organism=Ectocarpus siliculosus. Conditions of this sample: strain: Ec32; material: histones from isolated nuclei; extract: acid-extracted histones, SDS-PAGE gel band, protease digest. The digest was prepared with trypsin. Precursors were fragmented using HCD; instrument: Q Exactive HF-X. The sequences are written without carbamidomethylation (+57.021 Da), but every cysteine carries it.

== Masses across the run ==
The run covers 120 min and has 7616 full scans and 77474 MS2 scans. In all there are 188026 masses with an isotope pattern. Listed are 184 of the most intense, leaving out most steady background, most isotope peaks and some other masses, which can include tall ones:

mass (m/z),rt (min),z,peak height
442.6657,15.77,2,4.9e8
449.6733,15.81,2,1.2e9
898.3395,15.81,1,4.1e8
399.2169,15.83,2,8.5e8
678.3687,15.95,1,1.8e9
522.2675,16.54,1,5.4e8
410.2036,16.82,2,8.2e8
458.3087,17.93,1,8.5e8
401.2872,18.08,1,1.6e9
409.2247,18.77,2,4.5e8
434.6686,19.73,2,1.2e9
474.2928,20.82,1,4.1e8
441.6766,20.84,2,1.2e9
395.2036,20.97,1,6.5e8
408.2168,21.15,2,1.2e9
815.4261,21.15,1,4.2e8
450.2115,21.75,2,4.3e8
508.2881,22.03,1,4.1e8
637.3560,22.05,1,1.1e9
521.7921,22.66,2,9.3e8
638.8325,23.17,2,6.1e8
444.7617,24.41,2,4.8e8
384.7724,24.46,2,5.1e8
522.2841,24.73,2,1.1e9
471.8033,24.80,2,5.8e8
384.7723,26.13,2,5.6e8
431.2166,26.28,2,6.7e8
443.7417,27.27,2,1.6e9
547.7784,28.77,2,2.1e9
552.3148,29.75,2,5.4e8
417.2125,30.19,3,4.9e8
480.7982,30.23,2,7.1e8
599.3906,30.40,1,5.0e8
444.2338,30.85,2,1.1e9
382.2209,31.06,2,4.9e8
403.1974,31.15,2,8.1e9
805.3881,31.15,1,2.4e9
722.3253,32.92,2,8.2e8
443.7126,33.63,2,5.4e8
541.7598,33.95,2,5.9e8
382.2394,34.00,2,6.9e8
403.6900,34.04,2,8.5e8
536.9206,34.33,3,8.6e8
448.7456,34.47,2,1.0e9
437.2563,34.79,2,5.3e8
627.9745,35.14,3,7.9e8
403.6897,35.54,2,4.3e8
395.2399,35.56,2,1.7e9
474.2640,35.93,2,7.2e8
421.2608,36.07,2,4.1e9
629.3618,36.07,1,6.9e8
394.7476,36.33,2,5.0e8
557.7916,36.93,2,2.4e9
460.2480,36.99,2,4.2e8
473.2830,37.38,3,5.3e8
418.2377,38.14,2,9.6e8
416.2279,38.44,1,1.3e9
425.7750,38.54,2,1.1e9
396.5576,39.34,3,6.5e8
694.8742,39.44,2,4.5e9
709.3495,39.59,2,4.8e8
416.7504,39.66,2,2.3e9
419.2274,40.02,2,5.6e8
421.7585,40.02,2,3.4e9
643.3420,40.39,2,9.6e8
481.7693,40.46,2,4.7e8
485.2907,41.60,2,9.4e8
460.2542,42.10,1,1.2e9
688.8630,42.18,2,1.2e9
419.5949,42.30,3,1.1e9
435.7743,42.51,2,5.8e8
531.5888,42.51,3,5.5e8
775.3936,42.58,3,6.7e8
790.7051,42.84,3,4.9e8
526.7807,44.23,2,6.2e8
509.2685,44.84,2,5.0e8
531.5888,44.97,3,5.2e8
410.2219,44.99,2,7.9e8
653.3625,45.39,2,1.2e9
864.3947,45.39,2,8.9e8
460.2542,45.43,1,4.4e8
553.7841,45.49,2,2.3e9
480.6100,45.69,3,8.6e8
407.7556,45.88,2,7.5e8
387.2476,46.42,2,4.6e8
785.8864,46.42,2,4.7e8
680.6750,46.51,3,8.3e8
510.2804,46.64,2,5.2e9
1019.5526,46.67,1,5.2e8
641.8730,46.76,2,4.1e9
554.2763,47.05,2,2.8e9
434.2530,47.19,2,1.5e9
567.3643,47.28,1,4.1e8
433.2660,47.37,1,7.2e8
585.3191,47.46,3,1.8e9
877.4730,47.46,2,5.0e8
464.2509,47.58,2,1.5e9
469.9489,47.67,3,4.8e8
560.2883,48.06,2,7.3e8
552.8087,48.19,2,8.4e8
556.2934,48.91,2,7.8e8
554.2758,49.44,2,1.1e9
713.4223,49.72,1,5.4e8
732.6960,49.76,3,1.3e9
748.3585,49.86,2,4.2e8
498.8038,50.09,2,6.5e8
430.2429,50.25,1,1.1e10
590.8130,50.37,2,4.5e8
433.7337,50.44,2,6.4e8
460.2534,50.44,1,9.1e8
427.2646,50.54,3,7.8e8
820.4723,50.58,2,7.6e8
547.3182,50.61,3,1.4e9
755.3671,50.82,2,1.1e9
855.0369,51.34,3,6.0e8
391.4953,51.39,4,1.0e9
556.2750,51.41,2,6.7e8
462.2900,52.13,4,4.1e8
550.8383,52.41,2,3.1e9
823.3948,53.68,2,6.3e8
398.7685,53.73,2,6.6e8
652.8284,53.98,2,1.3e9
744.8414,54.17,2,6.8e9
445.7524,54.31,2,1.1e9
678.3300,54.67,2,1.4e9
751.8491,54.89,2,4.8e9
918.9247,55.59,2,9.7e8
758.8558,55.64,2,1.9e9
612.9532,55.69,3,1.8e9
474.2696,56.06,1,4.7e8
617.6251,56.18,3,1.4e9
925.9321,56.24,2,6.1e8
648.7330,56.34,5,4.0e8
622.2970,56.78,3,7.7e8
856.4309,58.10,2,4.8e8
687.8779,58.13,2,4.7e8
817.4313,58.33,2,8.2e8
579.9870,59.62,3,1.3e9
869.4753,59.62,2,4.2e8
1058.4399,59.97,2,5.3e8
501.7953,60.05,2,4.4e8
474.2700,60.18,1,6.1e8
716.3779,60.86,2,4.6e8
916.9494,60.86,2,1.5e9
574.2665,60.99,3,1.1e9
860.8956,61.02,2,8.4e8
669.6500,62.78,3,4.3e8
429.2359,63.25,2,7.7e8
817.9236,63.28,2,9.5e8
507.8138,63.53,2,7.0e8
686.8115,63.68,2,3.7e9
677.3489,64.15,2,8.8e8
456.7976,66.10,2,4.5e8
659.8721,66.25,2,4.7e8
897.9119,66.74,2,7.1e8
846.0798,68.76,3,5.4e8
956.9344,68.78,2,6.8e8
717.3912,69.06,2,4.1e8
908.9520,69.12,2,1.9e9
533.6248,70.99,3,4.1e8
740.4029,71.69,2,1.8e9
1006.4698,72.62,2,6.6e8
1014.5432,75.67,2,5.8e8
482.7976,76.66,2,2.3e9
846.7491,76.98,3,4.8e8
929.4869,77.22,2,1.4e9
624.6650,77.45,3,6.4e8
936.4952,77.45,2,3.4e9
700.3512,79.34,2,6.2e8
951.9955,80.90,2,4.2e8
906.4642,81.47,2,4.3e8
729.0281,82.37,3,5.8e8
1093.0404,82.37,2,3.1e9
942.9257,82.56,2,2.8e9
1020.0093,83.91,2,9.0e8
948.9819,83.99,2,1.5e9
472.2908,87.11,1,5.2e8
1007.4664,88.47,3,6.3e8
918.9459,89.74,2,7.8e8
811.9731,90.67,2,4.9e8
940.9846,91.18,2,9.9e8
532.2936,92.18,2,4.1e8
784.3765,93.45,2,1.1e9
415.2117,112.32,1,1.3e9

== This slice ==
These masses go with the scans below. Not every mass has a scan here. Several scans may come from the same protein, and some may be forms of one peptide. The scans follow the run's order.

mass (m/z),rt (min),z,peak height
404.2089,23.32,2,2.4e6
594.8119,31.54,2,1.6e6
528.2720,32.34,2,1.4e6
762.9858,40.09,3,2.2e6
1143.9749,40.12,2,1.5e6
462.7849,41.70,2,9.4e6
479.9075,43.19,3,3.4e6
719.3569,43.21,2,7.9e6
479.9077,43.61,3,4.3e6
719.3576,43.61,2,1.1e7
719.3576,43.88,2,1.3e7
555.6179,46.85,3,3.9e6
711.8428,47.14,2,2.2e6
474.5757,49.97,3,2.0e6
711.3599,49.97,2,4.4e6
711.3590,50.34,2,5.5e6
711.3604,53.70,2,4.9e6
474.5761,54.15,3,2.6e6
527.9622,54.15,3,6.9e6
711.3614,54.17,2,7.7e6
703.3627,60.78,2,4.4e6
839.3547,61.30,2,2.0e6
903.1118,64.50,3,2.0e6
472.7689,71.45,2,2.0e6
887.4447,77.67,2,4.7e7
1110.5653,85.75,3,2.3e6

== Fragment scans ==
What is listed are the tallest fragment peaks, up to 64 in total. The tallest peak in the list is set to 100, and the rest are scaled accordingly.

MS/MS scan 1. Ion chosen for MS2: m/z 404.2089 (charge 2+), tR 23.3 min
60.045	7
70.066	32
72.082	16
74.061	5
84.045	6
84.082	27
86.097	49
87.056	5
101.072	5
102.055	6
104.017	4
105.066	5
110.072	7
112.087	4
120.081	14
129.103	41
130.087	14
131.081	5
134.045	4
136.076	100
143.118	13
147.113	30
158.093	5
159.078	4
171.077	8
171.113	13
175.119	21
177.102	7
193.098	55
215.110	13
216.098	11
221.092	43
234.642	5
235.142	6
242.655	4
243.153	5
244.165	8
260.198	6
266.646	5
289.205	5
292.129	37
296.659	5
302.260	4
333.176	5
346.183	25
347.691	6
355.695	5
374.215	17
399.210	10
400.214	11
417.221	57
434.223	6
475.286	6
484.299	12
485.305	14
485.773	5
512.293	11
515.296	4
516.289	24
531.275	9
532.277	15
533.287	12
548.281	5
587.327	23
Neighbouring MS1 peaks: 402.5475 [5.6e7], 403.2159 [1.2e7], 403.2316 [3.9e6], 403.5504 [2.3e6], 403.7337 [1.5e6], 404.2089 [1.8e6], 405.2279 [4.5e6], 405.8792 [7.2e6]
Ion assignments:
  175.12 y1
  346.18 y4
  417.22 y5
  516.29 y6
  587.33 y7
  221.09 b2
  292.13 b3
  158.09 y1-NH3
  193.10 a2
  143.12 int AV-CO
  171.11 int AV
  72.08 imm. V
  112.09 imm. R-NH3
  136.08 imm. Y
Ranked matches:
* GYAVAGGGR (0.99)
Source protein: sulfite oxidase (Esi_0008_0206, D7G747)

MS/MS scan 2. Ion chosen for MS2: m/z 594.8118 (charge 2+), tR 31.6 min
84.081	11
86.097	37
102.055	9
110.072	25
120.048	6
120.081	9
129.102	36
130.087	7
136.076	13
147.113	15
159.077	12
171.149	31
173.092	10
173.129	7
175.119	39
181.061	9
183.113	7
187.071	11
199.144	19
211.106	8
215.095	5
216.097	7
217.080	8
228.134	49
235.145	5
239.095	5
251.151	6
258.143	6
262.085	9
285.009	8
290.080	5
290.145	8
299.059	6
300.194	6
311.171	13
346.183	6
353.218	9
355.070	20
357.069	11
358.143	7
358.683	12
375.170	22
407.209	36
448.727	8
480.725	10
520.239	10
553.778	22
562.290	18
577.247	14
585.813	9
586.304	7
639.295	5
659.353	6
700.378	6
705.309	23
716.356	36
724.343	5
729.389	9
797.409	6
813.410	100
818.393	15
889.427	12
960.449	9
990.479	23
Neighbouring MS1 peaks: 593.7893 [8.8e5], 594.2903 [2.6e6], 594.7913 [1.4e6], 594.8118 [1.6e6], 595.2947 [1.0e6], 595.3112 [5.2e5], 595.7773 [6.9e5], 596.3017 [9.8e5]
Ion assignments:
  175.12 y1
  346.18 y3
  577.25 y5
  705.31 y6
  818.39 y7
  889.43 y8
  990.48 y9
  199.14 b2
  300.19 b3
  353.22 b4-H2O
  171.15 a2
  586.30 precursor-NH3(2+)
  86.10 imm. L/I
Ranked matches:
* VVTAIQCAGNR (0.99)
Source protein: sulfite oxidase (Esi_0008_0206, D7G747)
Probably mixed in: LNM[Oxidation]PPVTEDR (2+, m/z 594.29): b2 228.13, y2 290.15, b3 375.17, y4 520.24, y6 716.36, y7 813.41, y8 960.45

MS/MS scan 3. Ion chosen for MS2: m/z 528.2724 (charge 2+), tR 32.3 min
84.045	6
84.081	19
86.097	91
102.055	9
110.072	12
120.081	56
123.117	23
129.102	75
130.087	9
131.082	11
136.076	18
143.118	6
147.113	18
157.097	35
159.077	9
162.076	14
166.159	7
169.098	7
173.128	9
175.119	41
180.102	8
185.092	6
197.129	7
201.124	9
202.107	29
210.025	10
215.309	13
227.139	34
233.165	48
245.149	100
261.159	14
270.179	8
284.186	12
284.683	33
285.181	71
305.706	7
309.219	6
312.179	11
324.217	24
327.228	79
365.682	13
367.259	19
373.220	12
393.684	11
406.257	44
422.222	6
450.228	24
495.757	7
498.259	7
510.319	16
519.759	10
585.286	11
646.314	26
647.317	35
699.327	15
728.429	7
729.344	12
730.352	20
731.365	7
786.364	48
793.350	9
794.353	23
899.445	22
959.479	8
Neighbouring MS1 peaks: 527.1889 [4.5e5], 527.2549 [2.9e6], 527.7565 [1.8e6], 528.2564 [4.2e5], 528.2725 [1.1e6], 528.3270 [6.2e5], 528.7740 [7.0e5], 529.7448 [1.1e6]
Ion assignments:
  175.12 y1
  312.18 y2
  498.26 y3
  585.29 y4
  699.33 y5
  786.36 y6
  393.68 y6(2+)
  899.45 y7
  450.23 y7(2+)
  157.10 b2
  270.18 b3
  129.10 a2
  519.76 precursor-NH3(2+)
  86.10 imm. L/I
  110.07 imm. H
Ranked matches:
* GVLSNSWHR (0.99)
Source protein: sulfite oxidase (Esi_0008_0206, D7G747)

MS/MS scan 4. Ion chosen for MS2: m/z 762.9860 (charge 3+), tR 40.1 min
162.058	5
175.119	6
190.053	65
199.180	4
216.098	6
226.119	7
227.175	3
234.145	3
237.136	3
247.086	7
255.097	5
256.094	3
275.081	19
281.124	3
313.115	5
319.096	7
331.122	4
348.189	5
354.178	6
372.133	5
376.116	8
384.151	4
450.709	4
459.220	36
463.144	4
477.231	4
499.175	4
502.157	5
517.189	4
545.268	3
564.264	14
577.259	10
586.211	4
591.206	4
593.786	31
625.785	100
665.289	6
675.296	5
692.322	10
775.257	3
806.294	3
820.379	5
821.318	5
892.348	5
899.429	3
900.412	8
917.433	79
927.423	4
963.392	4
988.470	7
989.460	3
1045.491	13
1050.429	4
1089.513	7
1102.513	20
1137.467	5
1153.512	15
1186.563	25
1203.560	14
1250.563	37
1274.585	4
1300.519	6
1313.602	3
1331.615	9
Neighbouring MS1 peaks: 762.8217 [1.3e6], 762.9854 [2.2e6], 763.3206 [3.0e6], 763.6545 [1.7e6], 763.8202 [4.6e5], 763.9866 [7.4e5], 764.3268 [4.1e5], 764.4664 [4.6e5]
Ion assignments:
  234.15 y2
  348.19 y3
  477.23 y4
  564.26 y5
  692.32 y6
  820.38 y7
  917.43 y8
  459.22 y8(2+)
  988.47 y9
  1045.49 y10
  1102.51 y11
  1203.56 y12
  1331.62 y14
  190.05 b1
  319.10 b2
  376.12 b3
  463.14 b4
  591.21 b6
  675.30 y6-NH3
  899.43 y8-H2O
  900.41 y8-NH3
  450.71 y8-NH3(2+)
  1313.60 y14-H2O
  255.10 b2-CH4SO
  502.16 b5-H2O
  775.26 b8-H2O
  162.06 a1
  216.10 int QS
  226.12 int PQ
  313.12 int SEN-H2O
  331.12 int SEN
  354.18 int PQQ
Ranked matches:
* [Acetyl]-M[Oxidation]EGSGADSYGATGGAPQQSENSK (0.99)
Source protein: EF-hand domain-containing protein (Esi_0178_0041, D7FNB9)

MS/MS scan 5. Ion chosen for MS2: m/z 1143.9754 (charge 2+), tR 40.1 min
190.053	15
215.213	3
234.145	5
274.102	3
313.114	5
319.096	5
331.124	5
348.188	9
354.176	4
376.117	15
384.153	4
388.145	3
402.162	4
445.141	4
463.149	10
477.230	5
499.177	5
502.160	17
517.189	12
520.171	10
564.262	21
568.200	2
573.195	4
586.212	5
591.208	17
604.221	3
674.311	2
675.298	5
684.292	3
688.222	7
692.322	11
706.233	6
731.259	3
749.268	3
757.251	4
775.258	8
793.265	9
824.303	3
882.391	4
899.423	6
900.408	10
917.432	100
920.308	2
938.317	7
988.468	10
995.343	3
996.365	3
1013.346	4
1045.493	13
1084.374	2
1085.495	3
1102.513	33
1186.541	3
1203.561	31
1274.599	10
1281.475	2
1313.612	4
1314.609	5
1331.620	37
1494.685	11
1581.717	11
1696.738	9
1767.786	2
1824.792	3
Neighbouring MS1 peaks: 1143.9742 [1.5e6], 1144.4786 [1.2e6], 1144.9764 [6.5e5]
Same neutral mass as scan 4, in a different charge state and at about the same time. Recurring here: that scan's y5, y6, y8, y9, y10, y11, y12 and y14.
Ion assignments:
  234.15 y2
  348.19 y3
  477.23 y4
  564.26 y5
  692.32 y6
  917.43 y8
  988.47 y9
  1045.49 y10
  1102.51 y11
  1203.56 y12
  1274.60 y13
  1331.62 y14
  1494.69 y15
  1581.72 y16
  1696.74 y17
  1767.79 y18
  1824.79 y19
  190.05 b1
  319.10 b2
  376.12 b3
  463.15 b4
  520.17 b5
  591.21 b6
  706.23 b7
  793.27 b8
  1013.35 b10
  674.31 y6-H2O
  675.30 y6-NH3
  899.42 y8-H2O
  900.41 y8-NH3
  1085.50 y11-NH3
  1186.54 y12-NH3
  1313.61 y14-H2O
  445.14 b4-H2O
  502.16 b5-H2O
  573.20 b6-H2O
  688.22 b7-H2O
  775.26 b8-H2O
  938.32 b9-H2O
  995.34 b10-H2O
  1281.48 b14-H2O
  274.10 int EGS
  313.11 int SEN-H2O
  331.12 int SEN
  354.18 int PQQ
  684.29 int PQQSEN
  1314.61 y14-H2O M+1
Ranked matches:
* [Acetyl]-M[Oxidation]EGSGADSYGATGGAPQQSENSK (0.99)
Source protein: EF-hand domain-containing protein (Esi_0178_0041, D7FNB9)

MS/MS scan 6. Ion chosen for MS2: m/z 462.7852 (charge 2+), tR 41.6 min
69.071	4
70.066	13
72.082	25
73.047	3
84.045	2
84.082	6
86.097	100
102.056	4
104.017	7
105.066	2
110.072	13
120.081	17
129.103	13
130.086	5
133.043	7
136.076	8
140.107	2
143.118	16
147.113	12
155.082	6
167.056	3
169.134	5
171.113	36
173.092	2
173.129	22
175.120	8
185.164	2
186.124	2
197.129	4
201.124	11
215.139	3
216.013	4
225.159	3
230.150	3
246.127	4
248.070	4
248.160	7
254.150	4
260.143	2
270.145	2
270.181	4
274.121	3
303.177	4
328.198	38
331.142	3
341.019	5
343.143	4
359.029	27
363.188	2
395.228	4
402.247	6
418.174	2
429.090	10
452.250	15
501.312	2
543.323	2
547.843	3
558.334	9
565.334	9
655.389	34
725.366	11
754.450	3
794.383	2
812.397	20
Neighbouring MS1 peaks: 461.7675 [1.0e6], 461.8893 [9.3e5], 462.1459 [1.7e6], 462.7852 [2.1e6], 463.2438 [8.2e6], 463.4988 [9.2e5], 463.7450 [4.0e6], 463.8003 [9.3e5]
Ion assignments:
  175.12 y1
  303.18 y3
  402.25 y4
  501.31 y5
  558.33 y6
  655.39 y7
  328.20 y7(2+)
  754.45 y8
  171.11 b2
  270.18 b3
  143.12 a2
  254.15 int VPG
  70.07 imm. P
  72.08 imm. V
Ranked matches:
* AVVPGVVGAR (0.99)
Source protein: sulfite oxidase (Esi_0008_0206, D7G747)
Probably mixed in: ISCIGFTK (2+, m/z 463.24): y1 147.11, b2 201.12, y2 248.16, y3 395.23, y4 452.25, y5 565.33, y6 725.37, y7 812.40

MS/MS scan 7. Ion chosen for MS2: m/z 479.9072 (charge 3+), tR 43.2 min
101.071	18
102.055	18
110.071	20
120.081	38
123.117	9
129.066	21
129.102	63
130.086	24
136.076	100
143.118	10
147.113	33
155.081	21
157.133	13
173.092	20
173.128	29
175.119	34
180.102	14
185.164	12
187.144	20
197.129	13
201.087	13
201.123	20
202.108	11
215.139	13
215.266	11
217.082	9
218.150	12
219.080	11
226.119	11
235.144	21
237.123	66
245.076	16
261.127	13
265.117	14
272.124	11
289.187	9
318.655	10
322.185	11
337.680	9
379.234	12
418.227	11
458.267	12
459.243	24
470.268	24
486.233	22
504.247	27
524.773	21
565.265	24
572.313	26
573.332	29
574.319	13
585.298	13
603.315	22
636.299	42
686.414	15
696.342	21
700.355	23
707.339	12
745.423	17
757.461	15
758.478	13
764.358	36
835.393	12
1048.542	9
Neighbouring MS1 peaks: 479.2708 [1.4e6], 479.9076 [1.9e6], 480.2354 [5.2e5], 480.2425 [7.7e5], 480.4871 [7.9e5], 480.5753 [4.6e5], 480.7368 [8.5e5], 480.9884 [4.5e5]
Ion assignments:
  147.11 y1
  218.15 y2
  289.19 y3
  418.23 y4
  565.27 y5
  636.30 y6
  318.66 y6(2+)
  707.34 y7
  764.36 y8
  835.39 y9
  261.13 b2
  504.25 b5
  603.32 b6
  129.10 y1-H2O
  130.09 y1-NH3
  201.12 y2-NH3
  197.13 b2-CH4SO
  486.23 b5-H2O
  272.12 int EAA
  102.06 imm. E
Ranked matches:
* LM[Oxidation]ATAVAGAAM[Oxidation]EAAK (0.99)
Source protein: EF-hand domain-containing protein (Esi_0178_0041, D7FNB9)

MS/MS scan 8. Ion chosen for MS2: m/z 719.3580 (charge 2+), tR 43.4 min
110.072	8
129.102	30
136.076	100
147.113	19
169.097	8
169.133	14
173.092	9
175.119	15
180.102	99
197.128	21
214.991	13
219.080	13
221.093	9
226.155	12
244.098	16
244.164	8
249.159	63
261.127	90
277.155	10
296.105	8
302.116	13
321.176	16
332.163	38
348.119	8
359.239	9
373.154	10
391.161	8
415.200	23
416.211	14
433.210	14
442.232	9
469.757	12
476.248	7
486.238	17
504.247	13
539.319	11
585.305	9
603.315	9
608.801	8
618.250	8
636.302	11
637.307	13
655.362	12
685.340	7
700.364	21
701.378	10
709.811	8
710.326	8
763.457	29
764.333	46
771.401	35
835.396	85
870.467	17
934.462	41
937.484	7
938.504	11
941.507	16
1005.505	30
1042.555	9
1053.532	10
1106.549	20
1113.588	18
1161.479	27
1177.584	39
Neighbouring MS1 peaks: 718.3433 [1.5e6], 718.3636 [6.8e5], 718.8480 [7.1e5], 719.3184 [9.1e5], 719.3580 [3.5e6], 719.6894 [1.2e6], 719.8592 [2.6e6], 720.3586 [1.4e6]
Same neutral mass as scan 7, at another charge and at about the same time. Recurring here: scan 7's b2, b5, b6, y1, y6 and y9.
Ion assignments:
  147.11 y1
  636.30 y6
  835.40 y9
  934.46 y10
  1005.51 y11
  1106.55 y12
  1177.58 y13
  261.13 b2
  332.16 b3
  433.21 b4
  504.25 b5
  603.32 b6
  129.10 y1-H2O
  700.36 y8-CH4SO
  771.40 y9-CH4SO
  870.47 y10-CH4SO
  941.51 y11-CH4SO
  1042.56 y12-CH4SO
  1113.59 y13-CH4SO
  197.13 b2-CH4SO
  415.20 b4-H2O
  486.24 b5-H2O
  539.32 b6-CH4SO
  585.31 b6-H2O
  348.12 int AM[Oxidation]E
  391.16 int M[Oxidation]ATA
Ranked matches:
* LM[Oxidation]ATAVAGAAM[Oxidation]EAAK (0.99)
Source protein: EF-hand domain-containing protein (Esi_0178_0041, D7FNB9)

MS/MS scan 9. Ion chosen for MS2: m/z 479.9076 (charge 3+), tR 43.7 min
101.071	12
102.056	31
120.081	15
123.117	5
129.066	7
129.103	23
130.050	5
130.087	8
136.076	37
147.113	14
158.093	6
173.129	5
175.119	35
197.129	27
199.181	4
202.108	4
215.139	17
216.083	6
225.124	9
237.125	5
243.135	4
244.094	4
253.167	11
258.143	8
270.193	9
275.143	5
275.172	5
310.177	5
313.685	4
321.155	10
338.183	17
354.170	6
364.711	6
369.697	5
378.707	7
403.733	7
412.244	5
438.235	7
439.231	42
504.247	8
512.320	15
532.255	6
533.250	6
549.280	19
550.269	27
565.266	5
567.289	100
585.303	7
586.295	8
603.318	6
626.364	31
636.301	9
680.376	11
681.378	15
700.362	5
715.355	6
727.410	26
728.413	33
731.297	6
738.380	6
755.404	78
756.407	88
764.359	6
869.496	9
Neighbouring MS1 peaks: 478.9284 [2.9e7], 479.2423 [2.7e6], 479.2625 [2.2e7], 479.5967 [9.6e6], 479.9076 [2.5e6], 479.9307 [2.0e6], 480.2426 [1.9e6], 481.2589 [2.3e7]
Same neutral mass as scan 8, at another charge and at about the same time. Shared peaks include scan 8's b5, b6, y1 and y6.
Ion assignments:
  147.11 y1
  565.27 y5
  636.30 y6
  354.17 y7(2+)
  764.36 y8
  504.25 b5
  603.32 b6
  129.10 y1-H2O
  130.09 y1-NH3
  700.36 y8-CH4SO
  197.13 b2-CH4SO
  585.30 b6-H2O
  102.06 imm. E
Ranked matches:
* LM[Oxidation]ATAVAGAAM[Oxidation]EAAK (0.90)
Source protein: EF-hand domain-containing protein (Esi_0178_0041, D7FNB9)

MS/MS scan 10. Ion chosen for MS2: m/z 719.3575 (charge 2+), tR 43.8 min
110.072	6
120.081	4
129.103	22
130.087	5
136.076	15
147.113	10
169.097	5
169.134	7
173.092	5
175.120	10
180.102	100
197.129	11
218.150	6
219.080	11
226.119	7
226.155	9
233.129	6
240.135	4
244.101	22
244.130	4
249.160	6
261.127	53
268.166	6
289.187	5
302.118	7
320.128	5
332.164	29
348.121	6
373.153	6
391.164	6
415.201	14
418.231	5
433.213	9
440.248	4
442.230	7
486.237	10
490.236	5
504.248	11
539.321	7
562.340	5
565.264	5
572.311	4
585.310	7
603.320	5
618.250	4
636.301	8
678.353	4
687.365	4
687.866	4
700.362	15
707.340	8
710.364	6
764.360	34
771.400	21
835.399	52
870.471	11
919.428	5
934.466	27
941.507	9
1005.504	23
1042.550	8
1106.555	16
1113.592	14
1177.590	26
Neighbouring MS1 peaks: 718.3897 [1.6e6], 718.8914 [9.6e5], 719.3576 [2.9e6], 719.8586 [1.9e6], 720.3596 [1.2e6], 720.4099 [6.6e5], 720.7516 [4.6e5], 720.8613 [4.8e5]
Same neutral mass as scan 9, in a different charge state and at about the same time. Shared peaks include that scan's b5, b6, y1, y5, y6 and y8.
Ion assignments:
  147.11 y1
  218.15 y2
  289.19 y3
  418.23 y4
  565.26 y5
  636.30 y6
  707.34 y7
  764.36 y8
  835.40 y9
  934.47 y10
  1005.50 y11
  1106.56 y12
  1177.59 y13
  261.13 b2
  332.16 b3
  433.21 b4
  504.25 b5
  603.32 b6
  129.10 y1-H2O
  130.09 y1-NH3
  700.36 y8-CH4SO
  771.40 y9-CH4SO
  870.47 y10-CH4SO
  941.51 y11-CH4SO
  1042.55 y12-CH4SO
  1113.59 y13-CH4SO
  197.13 b2-CH4SO
  268.17 b3-CH4SO
  415.20 b4-H2O
  440.25 b5-CH4SO
  486.24 b5-H2O
  539.32 b6-CH4SO
  585.31 b6-H2O
  233.13 a2
  173.09 int AT
  219.08 int M[Oxidation]A
  226.12 int ATA-H2O
  244.13 int ATA
  302.12 int M[Oxidation]AT-H2O
  320.13 int M[Oxidation]AT
  348.12 int AM[Oxidation]E
  391.16 int M[Oxidation]ATA
Ranked matches:
* LM[Oxidation]ATAVAGAAM[Oxidation]EAAK (0.99)
Source protein: EF-hand domain-containing protein (Esi_0178_0041, D7FNB9)

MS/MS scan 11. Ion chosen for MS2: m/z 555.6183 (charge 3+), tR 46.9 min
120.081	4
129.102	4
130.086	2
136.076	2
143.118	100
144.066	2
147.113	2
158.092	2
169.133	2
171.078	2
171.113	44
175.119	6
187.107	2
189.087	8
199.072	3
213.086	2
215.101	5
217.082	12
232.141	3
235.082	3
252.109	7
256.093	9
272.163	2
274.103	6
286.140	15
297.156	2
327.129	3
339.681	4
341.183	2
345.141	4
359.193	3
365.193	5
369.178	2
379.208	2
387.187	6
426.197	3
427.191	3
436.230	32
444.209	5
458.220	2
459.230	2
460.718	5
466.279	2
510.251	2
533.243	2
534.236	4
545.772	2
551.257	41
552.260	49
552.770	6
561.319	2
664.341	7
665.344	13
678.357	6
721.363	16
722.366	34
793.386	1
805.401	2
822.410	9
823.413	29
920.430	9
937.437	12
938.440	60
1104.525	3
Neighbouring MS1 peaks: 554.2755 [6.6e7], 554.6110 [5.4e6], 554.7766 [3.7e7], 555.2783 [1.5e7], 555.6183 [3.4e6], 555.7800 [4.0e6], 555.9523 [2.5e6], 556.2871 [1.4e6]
Ion assignments:
  175.12 y1
  466.28 y3
  678.36 y5
  339.68 y5(2+)
  793.39 y6
  1104.53 y9
  552.77 y9(2+)
  252.11 b2
  365.19 b3
  561.32 b5
  664.34 b12(2+)
  158.09 y1-NH3
  235.08 b2-NH3
  136.08 imm. Y
Ranked matches:
* NHLPVPDVDPDKYR (0.90)
Source protein: sulfite oxidase (Esi_0008_0206, D7G747)

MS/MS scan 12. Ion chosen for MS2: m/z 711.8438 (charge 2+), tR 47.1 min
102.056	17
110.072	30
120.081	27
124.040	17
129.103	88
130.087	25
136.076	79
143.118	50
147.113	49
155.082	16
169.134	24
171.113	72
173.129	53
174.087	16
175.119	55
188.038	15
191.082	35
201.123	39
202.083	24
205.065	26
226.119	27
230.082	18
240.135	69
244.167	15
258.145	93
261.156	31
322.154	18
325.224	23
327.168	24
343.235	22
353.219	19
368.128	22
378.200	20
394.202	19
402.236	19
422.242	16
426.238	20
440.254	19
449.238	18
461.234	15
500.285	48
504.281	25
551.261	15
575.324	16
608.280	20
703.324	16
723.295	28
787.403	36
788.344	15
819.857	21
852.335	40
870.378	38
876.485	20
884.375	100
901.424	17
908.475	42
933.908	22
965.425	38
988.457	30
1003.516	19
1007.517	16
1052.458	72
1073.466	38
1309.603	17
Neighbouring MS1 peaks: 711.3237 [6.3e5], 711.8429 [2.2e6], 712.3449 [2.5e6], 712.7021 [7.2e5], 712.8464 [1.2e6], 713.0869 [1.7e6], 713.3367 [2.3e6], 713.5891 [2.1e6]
Ion assignments:
  147.11 y1
  261.16 y2
  461.23 y4
  723.30 y6
  852.34 y7
  965.43 y8
  1052.46 y9
  1309.60 y12
  171.11 b2
  258.15 b3
  129.10 y1-H2O
  130.09 y1-NH3
  788.34 y7-CH4SO
  901.42 y8-CH4SO
  988.46 y9-CH4SO
  240.14 b3-H2O
  353.22 b4-H2O
  440.25 b5-H2O
  143.12 a2
  703.32 precursor-NH3(2+)
  102.06 imm. E
Ranked matches:
* IGSLSLEDM[Oxidation]AENK (0.99)
Source protein: sulfite oxidase (Esi_0008_0206, D7G747)

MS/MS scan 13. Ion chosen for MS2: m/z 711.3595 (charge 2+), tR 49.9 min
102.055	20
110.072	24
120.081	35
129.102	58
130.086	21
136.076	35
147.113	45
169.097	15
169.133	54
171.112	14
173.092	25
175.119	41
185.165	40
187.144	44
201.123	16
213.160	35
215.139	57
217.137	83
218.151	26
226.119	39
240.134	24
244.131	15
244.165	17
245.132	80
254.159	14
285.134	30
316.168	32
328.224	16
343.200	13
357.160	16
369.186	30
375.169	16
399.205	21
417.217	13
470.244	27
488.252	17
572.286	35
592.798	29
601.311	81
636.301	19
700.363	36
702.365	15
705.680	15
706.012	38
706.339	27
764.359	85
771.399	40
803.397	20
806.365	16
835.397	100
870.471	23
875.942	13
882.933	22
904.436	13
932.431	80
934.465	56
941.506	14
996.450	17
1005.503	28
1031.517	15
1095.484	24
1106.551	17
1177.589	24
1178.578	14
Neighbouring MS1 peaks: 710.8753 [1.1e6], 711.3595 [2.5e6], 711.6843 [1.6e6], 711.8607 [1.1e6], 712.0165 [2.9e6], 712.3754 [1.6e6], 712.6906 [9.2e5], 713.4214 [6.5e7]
Compared with scan 7, the neutral mass is about 16.00 Da lighter. Shared peaks include scan 7's y1, y2, y6, y8 and y9. Moved by the same mass: that scan's b2 to 245.13, b5 to 488.25.
Ion assignments:
  147.11 y1
  218.15 y2
  636.30 y6
  764.36 y8
  835.40 y9
  934.47 y10
  1005.50 y11
  1106.55 y12
  1177.59 y13
  245.13 b2
  316.17 b3
  417.22 b4
  488.25 b5
  129.10 y1-H2O
  130.09 y1-NH3
  201.12 y2-NH3
  700.36 y8-CH4SO
  771.40 y9-CH4SO
  870.47 y10-CH4SO
  941.51 y11-CH4SO
  399.21 b4-H2O
  470.24 b5-H2O
  217.14 a2
  226.12 int ATA-H2O
  244.13 int ATA
  343.20 int ATAV
  375.17 int MATA
  102.06 imm. E
Ranked matches:
* LMATAVAGAAM[Oxidation]EAAK (0.99)
Source protein: EF-hand domain-containing protein (Esi_0178_0041, D7FNB9)

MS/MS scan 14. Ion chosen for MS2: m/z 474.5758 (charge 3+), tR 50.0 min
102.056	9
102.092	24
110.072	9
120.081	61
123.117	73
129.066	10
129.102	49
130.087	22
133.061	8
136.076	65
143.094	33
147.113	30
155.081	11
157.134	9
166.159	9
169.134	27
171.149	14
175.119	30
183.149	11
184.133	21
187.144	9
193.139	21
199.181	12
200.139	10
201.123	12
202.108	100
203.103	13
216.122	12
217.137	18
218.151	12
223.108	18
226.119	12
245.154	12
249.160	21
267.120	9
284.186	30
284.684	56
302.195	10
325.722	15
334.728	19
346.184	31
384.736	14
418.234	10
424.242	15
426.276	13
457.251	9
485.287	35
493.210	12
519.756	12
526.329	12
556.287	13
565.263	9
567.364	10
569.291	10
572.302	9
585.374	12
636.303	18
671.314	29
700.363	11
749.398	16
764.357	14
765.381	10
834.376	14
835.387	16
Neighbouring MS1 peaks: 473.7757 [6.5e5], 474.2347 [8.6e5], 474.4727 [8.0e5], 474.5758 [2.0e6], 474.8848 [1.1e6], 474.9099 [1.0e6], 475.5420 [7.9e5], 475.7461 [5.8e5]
The same neutral mass as scan 13, in a different charge state and at about the same time. The peaks in common include that scan's y1, y2, y6, y8 and y9.
Ion assignments:
  147.11 y1
  218.15 y2
  418.23 y4
  565.26 y5
  636.30 y6
  764.36 y8
  835.39 y9
  129.10 y1-H2O
  130.09 y1-NH3
  200.14 y2-H2O
  201.12 y2-NH3
  572.30 y6-CH4SO
  700.36 y8-CH4SO
  217.14 a2
  102.06 imm. E
Ranked matches:
* LMATAVAGAAM[Oxidation]EAAK (0.90)
Source protein: EF-hand domain-containing protein (Esi_0178_0041, D7FNB9)

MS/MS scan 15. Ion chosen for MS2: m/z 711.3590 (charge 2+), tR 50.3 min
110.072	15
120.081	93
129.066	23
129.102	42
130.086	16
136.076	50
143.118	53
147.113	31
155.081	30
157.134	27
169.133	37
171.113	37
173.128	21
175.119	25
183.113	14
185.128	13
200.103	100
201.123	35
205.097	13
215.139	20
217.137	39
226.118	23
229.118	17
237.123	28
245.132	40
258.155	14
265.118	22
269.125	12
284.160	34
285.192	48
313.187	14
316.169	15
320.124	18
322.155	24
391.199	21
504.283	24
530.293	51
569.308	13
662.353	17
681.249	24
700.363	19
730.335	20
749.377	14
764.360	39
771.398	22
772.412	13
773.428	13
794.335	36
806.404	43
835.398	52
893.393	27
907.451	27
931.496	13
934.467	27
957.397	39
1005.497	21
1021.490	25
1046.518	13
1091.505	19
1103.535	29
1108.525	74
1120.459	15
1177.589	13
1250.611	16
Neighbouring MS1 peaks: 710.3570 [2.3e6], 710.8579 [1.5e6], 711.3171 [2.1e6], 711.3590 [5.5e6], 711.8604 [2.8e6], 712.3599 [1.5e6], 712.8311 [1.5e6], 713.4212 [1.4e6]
The same precursor as scan 13 and at about the same time. Recurring here: that scan's b2, b3, y1, y8, y9, y10, y11 and y13.
Ion assignments:
  147.11 y1
  764.36 y8
  835.40 y9
  934.47 y10
  1005.50 y11
  1177.59 y13
  245.13 b2
  316.17 b3
  129.10 y1-H2O
  130.09 y1-NH3
  201.12 y2-NH3
  700.36 y8-CH4SO
  771.40 y9-CH4SO
  569.31 b6-H2O
  217.14 a2
Ranked matches:
* LMATAVAGAAM[Oxidation]EAAK (0.99)
Source protein: EF-hand domain-containing protein (Esi_0178_0041, D7FNB9)

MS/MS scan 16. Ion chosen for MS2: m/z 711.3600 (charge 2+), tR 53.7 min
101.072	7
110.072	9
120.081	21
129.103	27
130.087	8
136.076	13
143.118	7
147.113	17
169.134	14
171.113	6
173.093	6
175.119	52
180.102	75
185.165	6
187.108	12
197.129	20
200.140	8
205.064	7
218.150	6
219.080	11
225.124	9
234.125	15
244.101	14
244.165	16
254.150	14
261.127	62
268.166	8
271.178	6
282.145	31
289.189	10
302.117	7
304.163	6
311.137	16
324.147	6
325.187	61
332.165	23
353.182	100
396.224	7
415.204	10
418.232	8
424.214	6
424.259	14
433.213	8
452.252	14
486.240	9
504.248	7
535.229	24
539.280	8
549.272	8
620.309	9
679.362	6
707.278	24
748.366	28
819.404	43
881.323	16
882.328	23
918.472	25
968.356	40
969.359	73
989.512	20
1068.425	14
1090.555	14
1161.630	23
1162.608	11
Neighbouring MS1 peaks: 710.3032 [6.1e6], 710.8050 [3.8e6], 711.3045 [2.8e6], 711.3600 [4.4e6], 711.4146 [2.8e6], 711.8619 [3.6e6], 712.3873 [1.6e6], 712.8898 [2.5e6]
Same neutral mass as scan 14, at another charge, but 4 min later. A modification may sit on another residue here, which would move the fragments between the two sites. The peaks in common include that scan's y1, y2 and y4.
Ion assignments:
  147.11 y1
  218.15 y2
  289.19 y3
  418.23 y4
  549.27 y5
  620.31 y6
  748.37 y8
  819.40 y9
  918.47 y10
  989.51 y11
  1090.56 y12
  261.13 b2
  332.17 b3
  433.21 b4
  504.25 b5
  129.10 y1-H2O
  130.09 y1-NH3
  200.14 y2-H2O
  271.18 y3-H2O
  197.13 b2-CH4SO
  268.17 b3-CH4SO
  415.20 b4-H2O
  486.24 b5-H2O
  679.36 precursor-CH4SO(2+)
Ranked matches:
* LM[Oxidation]ATAVAGAAMEAAK (0.99)
Source protein: EF-hand domain-containing protein (Esi_0178_0041, D7FNB9)

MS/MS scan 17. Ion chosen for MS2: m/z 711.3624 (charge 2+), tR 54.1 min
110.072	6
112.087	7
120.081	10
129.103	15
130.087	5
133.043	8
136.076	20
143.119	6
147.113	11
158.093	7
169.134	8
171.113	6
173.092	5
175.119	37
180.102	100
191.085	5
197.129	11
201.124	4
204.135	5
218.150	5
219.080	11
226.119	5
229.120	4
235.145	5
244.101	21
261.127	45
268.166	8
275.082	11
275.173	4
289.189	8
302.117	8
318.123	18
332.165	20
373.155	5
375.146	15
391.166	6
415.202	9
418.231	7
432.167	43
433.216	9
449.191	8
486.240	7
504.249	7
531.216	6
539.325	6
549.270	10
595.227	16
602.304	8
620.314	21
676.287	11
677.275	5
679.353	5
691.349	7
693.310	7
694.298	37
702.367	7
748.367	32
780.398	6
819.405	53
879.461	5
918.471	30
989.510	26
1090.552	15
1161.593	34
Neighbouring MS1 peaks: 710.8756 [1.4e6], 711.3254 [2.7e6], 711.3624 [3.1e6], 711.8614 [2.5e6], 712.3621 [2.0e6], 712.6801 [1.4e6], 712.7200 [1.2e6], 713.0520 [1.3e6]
Same neutral mass as scan 14, in a different charge state, but 4 min later. A modification may sit on another residue here, which would move the fragments between the two sites. Recurring here: that scan's y1, y2 and y4.
Ion assignments:
  147.11 y1
  218.15 y2
  289.19 y3
  418.23 y4
  549.27 y5
  620.31 y6
  691.35 y7
  748.37 y8
  819.41 y9
  918.47 y10
  989.51 y11
  1090.55 y12
  1161.59 y13
  261.13 b2
  332.17 b3
  433.22 b4
  504.25 b5
  129.10 y1-H2O
  130.09 y1-NH3
  201.12 y2-NH3
  602.30 y6-H2O
  197.13 b2-CH4SO
  268.17 b3-CH4SO
  415.20 b4-H2O
  486.24 b5-H2O
  143.12 int AV-CO
  171.11 int AV
  173.09 int AT
  191.09 int M[Oxidation]A-CO
  219.08 int M[Oxidation]A
  391.17 int M[Oxidation]ATA
Ranked matches:
* LM[Oxidation]ATAVAGAAMEAAK (0.99)
Source protein: EF-hand domain-containing protein (Esi_0178_0041, D7FNB9)

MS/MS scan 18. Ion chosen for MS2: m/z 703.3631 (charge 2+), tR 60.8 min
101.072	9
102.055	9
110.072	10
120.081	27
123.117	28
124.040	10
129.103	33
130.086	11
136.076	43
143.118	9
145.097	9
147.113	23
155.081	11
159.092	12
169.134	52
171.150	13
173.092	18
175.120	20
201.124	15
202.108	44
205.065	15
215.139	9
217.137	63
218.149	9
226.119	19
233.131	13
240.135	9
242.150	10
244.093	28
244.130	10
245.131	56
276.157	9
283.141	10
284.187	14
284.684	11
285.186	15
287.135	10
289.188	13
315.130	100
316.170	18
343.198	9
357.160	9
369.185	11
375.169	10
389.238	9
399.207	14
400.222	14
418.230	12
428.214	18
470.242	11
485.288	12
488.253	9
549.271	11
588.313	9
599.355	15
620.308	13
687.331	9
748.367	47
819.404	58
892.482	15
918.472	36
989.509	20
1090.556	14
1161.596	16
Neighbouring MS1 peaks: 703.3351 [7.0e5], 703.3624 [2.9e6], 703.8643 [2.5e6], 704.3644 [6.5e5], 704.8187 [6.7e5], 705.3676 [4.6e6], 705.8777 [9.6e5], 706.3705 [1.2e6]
Against scan 15, the neutral mass is about 15.99 Da lighter. The peaks in common include that scan's b2, b3 and y1. Shifted by that mass: scan 15's y8 to 748.37, y9 to 819.40, y10 to 918.47, y11 to 989.51, y13 to 1161.60.
Ion assignments:
  147.11 y1
  218.15 y2
  289.19 y3
  418.23 y4
  549.27 y5
  620.31 y6
  748.37 y8
  819.40 y9
  918.47 y10
  989.51 y11
  1090.56 y12
  1161.60 y13
  245.13 b2
  316.17 b3
  488.25 b5
  129.10 y1-H2O
  130.09 y1-NH3
  201.12 y2-NH3
  400.22 y4-H2O
  399.21 b4-H2O
  470.24 b5-H2O
  217.14 a2
  226.12 int ATA-H2O
  242.15 int AVA
  244.13 int ATA
  343.20 int ATAV
  375.17 int MATA
  102.06 imm. E
Ranked matches:
* LMATAVAGAAMEAAK (0.99)
Source protein: EF-hand domain-containing protein (Esi_0178_0041, D7FNB9)

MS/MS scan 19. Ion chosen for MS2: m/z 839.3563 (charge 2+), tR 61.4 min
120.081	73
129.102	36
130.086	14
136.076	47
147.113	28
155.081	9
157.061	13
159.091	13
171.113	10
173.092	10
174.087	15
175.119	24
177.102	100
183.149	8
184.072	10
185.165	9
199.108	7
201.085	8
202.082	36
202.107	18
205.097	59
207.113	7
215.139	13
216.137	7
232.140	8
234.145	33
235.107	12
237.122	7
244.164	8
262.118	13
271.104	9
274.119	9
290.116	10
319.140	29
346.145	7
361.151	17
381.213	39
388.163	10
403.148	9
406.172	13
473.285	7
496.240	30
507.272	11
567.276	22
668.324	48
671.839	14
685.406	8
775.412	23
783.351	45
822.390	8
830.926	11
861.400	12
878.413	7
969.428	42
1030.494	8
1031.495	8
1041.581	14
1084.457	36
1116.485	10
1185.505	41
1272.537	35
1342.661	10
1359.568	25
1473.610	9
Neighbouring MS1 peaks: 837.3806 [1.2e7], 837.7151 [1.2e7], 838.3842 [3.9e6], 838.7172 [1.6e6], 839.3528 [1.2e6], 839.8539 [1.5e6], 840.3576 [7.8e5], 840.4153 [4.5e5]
Ion assignments:
  147.11 y1
  234.15 y2
  381.21 y3
  496.24 y4
  567.28 y5
  668.32 y6
  783.35 y7
  969.43 y8
  1084.46 y9
  1185.51 y10
  1272.54 y11
  1359.57 y12
  1473.61 y13
  205.10 b2
  319.14 b3
  406.17 b4
  129.10 y1-H2O
  130.09 y1-NH3
  216.14 y2-H2O
  388.16 b4-H2O
  177.10 a2
  155.08 int TA-H2O
  173.09 int TA
  174.09 int NS-CO
  184.07 int NS-H2O
  202.08 int NS
  207.11 int FS-CO
  235.11 int FS
  262.12 int FN
  403.15 int DTAD
  120.08 imm. F
  159.09 imm. W
Ranked matches:
* GFNSSTDWDTADFSK (0.99)
Source protein: sulfite oxidase (Esi_0008_0206, D7G747)

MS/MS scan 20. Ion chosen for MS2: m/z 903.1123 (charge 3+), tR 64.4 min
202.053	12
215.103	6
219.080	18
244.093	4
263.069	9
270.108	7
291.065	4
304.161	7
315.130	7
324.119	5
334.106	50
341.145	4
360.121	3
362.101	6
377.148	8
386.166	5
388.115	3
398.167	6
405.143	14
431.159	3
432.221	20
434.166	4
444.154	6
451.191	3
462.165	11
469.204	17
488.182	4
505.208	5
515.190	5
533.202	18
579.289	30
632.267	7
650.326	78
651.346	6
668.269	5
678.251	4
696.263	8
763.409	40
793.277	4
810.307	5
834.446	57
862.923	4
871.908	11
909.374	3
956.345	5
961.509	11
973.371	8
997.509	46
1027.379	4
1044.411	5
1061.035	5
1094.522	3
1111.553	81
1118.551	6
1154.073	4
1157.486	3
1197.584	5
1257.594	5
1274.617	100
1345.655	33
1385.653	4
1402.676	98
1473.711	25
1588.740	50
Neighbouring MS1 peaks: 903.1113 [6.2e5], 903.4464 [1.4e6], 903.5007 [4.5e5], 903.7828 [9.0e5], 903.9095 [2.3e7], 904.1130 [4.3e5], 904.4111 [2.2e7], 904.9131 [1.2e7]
Ion assignments:
  763.41 y6
  961.51 y8
  1061.04 y19(2+)
  1118.55 y20(2+)
  1154.07 y21(2+)
  1197.58 y22(2+)
  215.10 b2
Ranked matches:
* VDVSADGGETWTSAELKPTSQPLYR (0.90)
Source protein: sulfite oxidase (Esi_0008_0206, D7G747)
Probably mixed in: AM[Oxidation]DAGAYNYAIAFQER (2+, m/z 903.91): b2 219.08, y2 304.16, b3 334.11, b4 405.14, y3 432.22, b5 462.17, b6 533.20, y4 579.29, y5 650.33, b7 696.26, b8 810.31, y7 834.45, b9 973.37, y8 997.51, b10 1044.41, y9 1111.55, b11 1157.49, y10 1274.62, y11 1345.66, y12 1402.68, y13 1473.71, y14 1588.74

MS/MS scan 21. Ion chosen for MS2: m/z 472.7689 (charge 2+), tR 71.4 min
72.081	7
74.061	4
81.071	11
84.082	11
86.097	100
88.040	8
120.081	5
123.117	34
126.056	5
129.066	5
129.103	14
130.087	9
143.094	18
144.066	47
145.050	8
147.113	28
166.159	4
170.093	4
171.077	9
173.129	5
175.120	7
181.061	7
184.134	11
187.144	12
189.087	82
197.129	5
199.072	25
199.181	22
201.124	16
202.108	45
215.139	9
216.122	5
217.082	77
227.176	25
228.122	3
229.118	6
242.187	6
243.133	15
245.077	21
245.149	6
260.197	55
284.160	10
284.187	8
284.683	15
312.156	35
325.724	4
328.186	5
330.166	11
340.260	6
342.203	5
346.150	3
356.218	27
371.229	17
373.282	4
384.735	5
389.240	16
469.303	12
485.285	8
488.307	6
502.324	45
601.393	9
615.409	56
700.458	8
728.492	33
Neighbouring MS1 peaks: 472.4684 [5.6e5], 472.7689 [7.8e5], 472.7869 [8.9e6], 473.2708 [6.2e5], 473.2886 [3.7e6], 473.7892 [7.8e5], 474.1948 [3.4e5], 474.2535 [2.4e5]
Ion assignments:
  147.11 y1
  260.20 y2
  373.28 y3
  488.31 y4
  601.39 y5
  700.46 y6
  245.08 b2
  129.10 y1-H2O
  130.09 y1-NH3
  242.19 y2-H2O
  88.04 a1
  217.08 a2
  328.19 int VLD
  342.20 int EVL
  72.08 imm. V
  84.08 imm. K-NH3
  86.10 imm. L/I
Ranked matches:
* DEVLDILK (0.99)
Source protein: sulfite oxidase (Esi_0008_0206, D7G747)
Probably mixed in: DTLLLELK (2+, m/z 472.79): b3 330.17, y3 389.24, y4 502.32, y5 615.41, y6 728.49

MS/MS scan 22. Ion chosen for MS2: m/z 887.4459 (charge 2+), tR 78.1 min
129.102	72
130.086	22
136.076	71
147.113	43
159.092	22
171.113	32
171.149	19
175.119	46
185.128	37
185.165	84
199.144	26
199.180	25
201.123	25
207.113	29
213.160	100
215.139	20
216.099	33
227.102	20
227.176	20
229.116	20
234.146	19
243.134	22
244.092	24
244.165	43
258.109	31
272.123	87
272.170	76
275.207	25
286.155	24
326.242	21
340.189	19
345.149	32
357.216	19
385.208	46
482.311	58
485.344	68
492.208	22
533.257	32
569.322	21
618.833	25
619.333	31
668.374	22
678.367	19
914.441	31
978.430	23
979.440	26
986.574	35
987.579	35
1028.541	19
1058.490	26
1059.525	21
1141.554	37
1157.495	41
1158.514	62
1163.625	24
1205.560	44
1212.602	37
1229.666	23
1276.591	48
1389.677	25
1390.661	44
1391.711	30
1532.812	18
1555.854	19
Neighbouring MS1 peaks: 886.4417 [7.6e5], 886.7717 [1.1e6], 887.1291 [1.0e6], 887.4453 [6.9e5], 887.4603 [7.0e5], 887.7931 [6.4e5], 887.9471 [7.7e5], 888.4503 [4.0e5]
Ion assignments:
  175.12 y1
  272.17 y2
  482.31 y4
  668.37 y6
  1058.49 y9
  1205.56 y10
  1276.59 y11
  1389.68 y12
  272.12 b3
  385.21 b4
  569.32 b6
  1141.55 y10-CH4SO
  1212.60 y11-CH4SO
  326.24 int VLL
Ranked matches:
* GDVLLAFEM[Oxidation]NGEPIPR (0.99)
Source protein: sulfite oxidase (Esi_0008_0206, D7G747)

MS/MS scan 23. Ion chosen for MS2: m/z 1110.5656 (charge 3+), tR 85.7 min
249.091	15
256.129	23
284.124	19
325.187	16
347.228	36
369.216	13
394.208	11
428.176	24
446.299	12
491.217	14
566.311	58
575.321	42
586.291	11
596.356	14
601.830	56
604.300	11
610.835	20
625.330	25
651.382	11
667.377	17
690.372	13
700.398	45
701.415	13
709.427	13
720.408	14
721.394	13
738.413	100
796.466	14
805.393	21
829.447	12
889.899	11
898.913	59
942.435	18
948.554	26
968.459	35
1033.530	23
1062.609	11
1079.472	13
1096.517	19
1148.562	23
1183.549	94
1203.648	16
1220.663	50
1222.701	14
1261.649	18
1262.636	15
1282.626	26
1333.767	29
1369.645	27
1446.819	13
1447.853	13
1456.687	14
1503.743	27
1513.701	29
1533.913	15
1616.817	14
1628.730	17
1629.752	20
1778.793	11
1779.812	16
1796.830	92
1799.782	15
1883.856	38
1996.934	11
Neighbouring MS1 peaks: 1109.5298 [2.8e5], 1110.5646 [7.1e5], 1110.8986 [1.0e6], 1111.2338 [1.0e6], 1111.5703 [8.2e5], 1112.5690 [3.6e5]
Ion assignments:
  347.23 y3
  446.30 y4
  690.37 y6
  805.39 y7
  968.46 y8
  1096.52 y9
  1183.55 y10
  1282.63 y11
  1369.65 y12
  1456.69 y13
  1513.70 y14
  1628.73 y15
  1796.83 y17
  898.91 y17(2+)
  1883.86 y18
  942.44 y18(2+)
  1996.93 y19
  256.13 b3
  369.22 b4
  625.33 b6
  738.41 b7
  948.55 b9
  1062.61 b10
  1220.66 b12
  1333.77 b13
  1446.82 b14
  1778.79 y17-H2O
  1779.81 y17-NH3
  889.90 y17-H2O(2+)
  720.41 b7-H2O
  721.39 b7-NH3
  1203.65 b12-NH3
  284.12 int PAD
  325.19 int PIN
  428.18 int PADGS
  651.38 int PAIQQL
Ranked matches:
* SPAIQQLPINSAILSPADGSSVSQYDDEVTVK (0.99)
Source protein: sulfite oxidase (Esi_0008_0206, D7G747)
Probably mixed in: TM[Oxidation]LELLNQLDGFEPTQNIK (2+, m/z 1110.56): b2 249.09, b4 491.22, b5 604.30, y6 700.40, y7 829.45, y9 1033.53, y10 1148.56, y11 1261.65, y13 1503.74

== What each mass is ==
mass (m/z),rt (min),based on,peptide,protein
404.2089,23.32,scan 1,GYAVAGGGR,sulfite oxidase (D7G747)
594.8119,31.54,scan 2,VVTAIQCAGNR,sulfite oxidase (D7G747)
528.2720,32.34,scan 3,GVLSNSWHR,sulfite oxidase (D7G747)
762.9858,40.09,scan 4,[Acetyl]-M[Oxidation]EGSGADSYGATGGAPQQSENSK,EF-hand domain-containing protein (D7FNB9)
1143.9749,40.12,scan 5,[Acetyl]-M[Oxidation]EGSGADSYGATGGAPQQSENSK,EF-hand domain-containing protein (D7FNB9)
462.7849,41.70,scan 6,AVVPGVVGAR,sulfite oxidase (D7G747)
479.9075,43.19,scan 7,LM[Oxidation]ATAVAGAAM[Oxidation]EAAK,EF-hand domain-containing protein (D7FNB9)
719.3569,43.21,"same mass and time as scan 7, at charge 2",LM[Oxidation]ATAVAGAAM[Oxidation]EAAK,EF-hand domain-containing protein (D7FNB9)
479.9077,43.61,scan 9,LM[Oxidation]ATAVAGAAM[Oxidation]EAAK,EF-hand domain-containing protein (D7FNB9)
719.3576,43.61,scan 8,LM[Oxidation]ATAVAGAAM[Oxidation]EAAK,EF-hand domain-containing protein (D7FNB9)
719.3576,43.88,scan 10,LM[Oxidation]ATAVAGAAM[Oxidation]EAAK,EF-hand domain-containing protein (D7FNB9)
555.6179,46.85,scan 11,NHLPVPDVDPDKYR,sulfite oxidase (D7G747)
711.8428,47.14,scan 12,IGSLSLEDM[Oxidation]AENK,sulfite oxidase (D7G747)
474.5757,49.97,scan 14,LMATAVAGAAM[Oxidation]EAAK,EF-hand domain-containing protein (D7FNB9)
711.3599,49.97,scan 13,LMATAVAGAAM[Oxidation]EAAK,EF-hand domain-containing protein (D7FNB9)
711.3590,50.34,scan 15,LMATAVAGAAM[Oxidation]EAAK,EF-hand domain-containing protein (D7FNB9)
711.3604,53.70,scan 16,LM[Oxidation]ATAVAGAAMEAAK,EF-hand domain-containing protein (D7FNB9)
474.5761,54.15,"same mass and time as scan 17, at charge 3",LM[Oxidation]ATAVAGAAMEAAK,EF-hand domain-containing protein (D7FNB9)
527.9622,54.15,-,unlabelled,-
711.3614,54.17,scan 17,LM[Oxidation]ATAVAGAAMEAAK,EF-hand domain-containing protein (D7FNB9)
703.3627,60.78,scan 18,LMATAVAGAAMEAAK,EF-hand domain-containing protein (D7FNB9)
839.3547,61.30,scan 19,GFNSSTDWDTADFSK,sulfite oxidase (D7G747)
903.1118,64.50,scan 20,VDVSADGGETWTSAELKPTSQPLYR,sulfite oxidase (D7G747)
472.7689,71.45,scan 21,DEVLDILK,sulfite oxidase (D7G747)
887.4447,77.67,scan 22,GDVLLAFEM[Oxidation]NGEPIPR,sulfite oxidase (D7G747)
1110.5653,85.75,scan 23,SPAIQQLPINSAILSPADGSSVSQYDDEVTVK,sulfite oxidase (D7G747)

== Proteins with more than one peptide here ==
- Scans 1, 2, 3, 6, 11, 12, 19, 20, 21, 22 and 23: 11 peptides of sulfite oxidase (Esi_0008_0206, D7G747). These scans cover residues 198-205, 209-221, 275-288, 317-327, 406-421, 429-438, 464-519, 524-548 and 594-602 of its 610 residues.
- Scans 4, 5, 7, 8, 9, 10, 13, 14, 15, 16, 17 and 18: 2 peptides of EF-hand domain-containing protein (Esi_0178_0041, D7FNB9). These scans cover residues 2-39 of its 260 residues.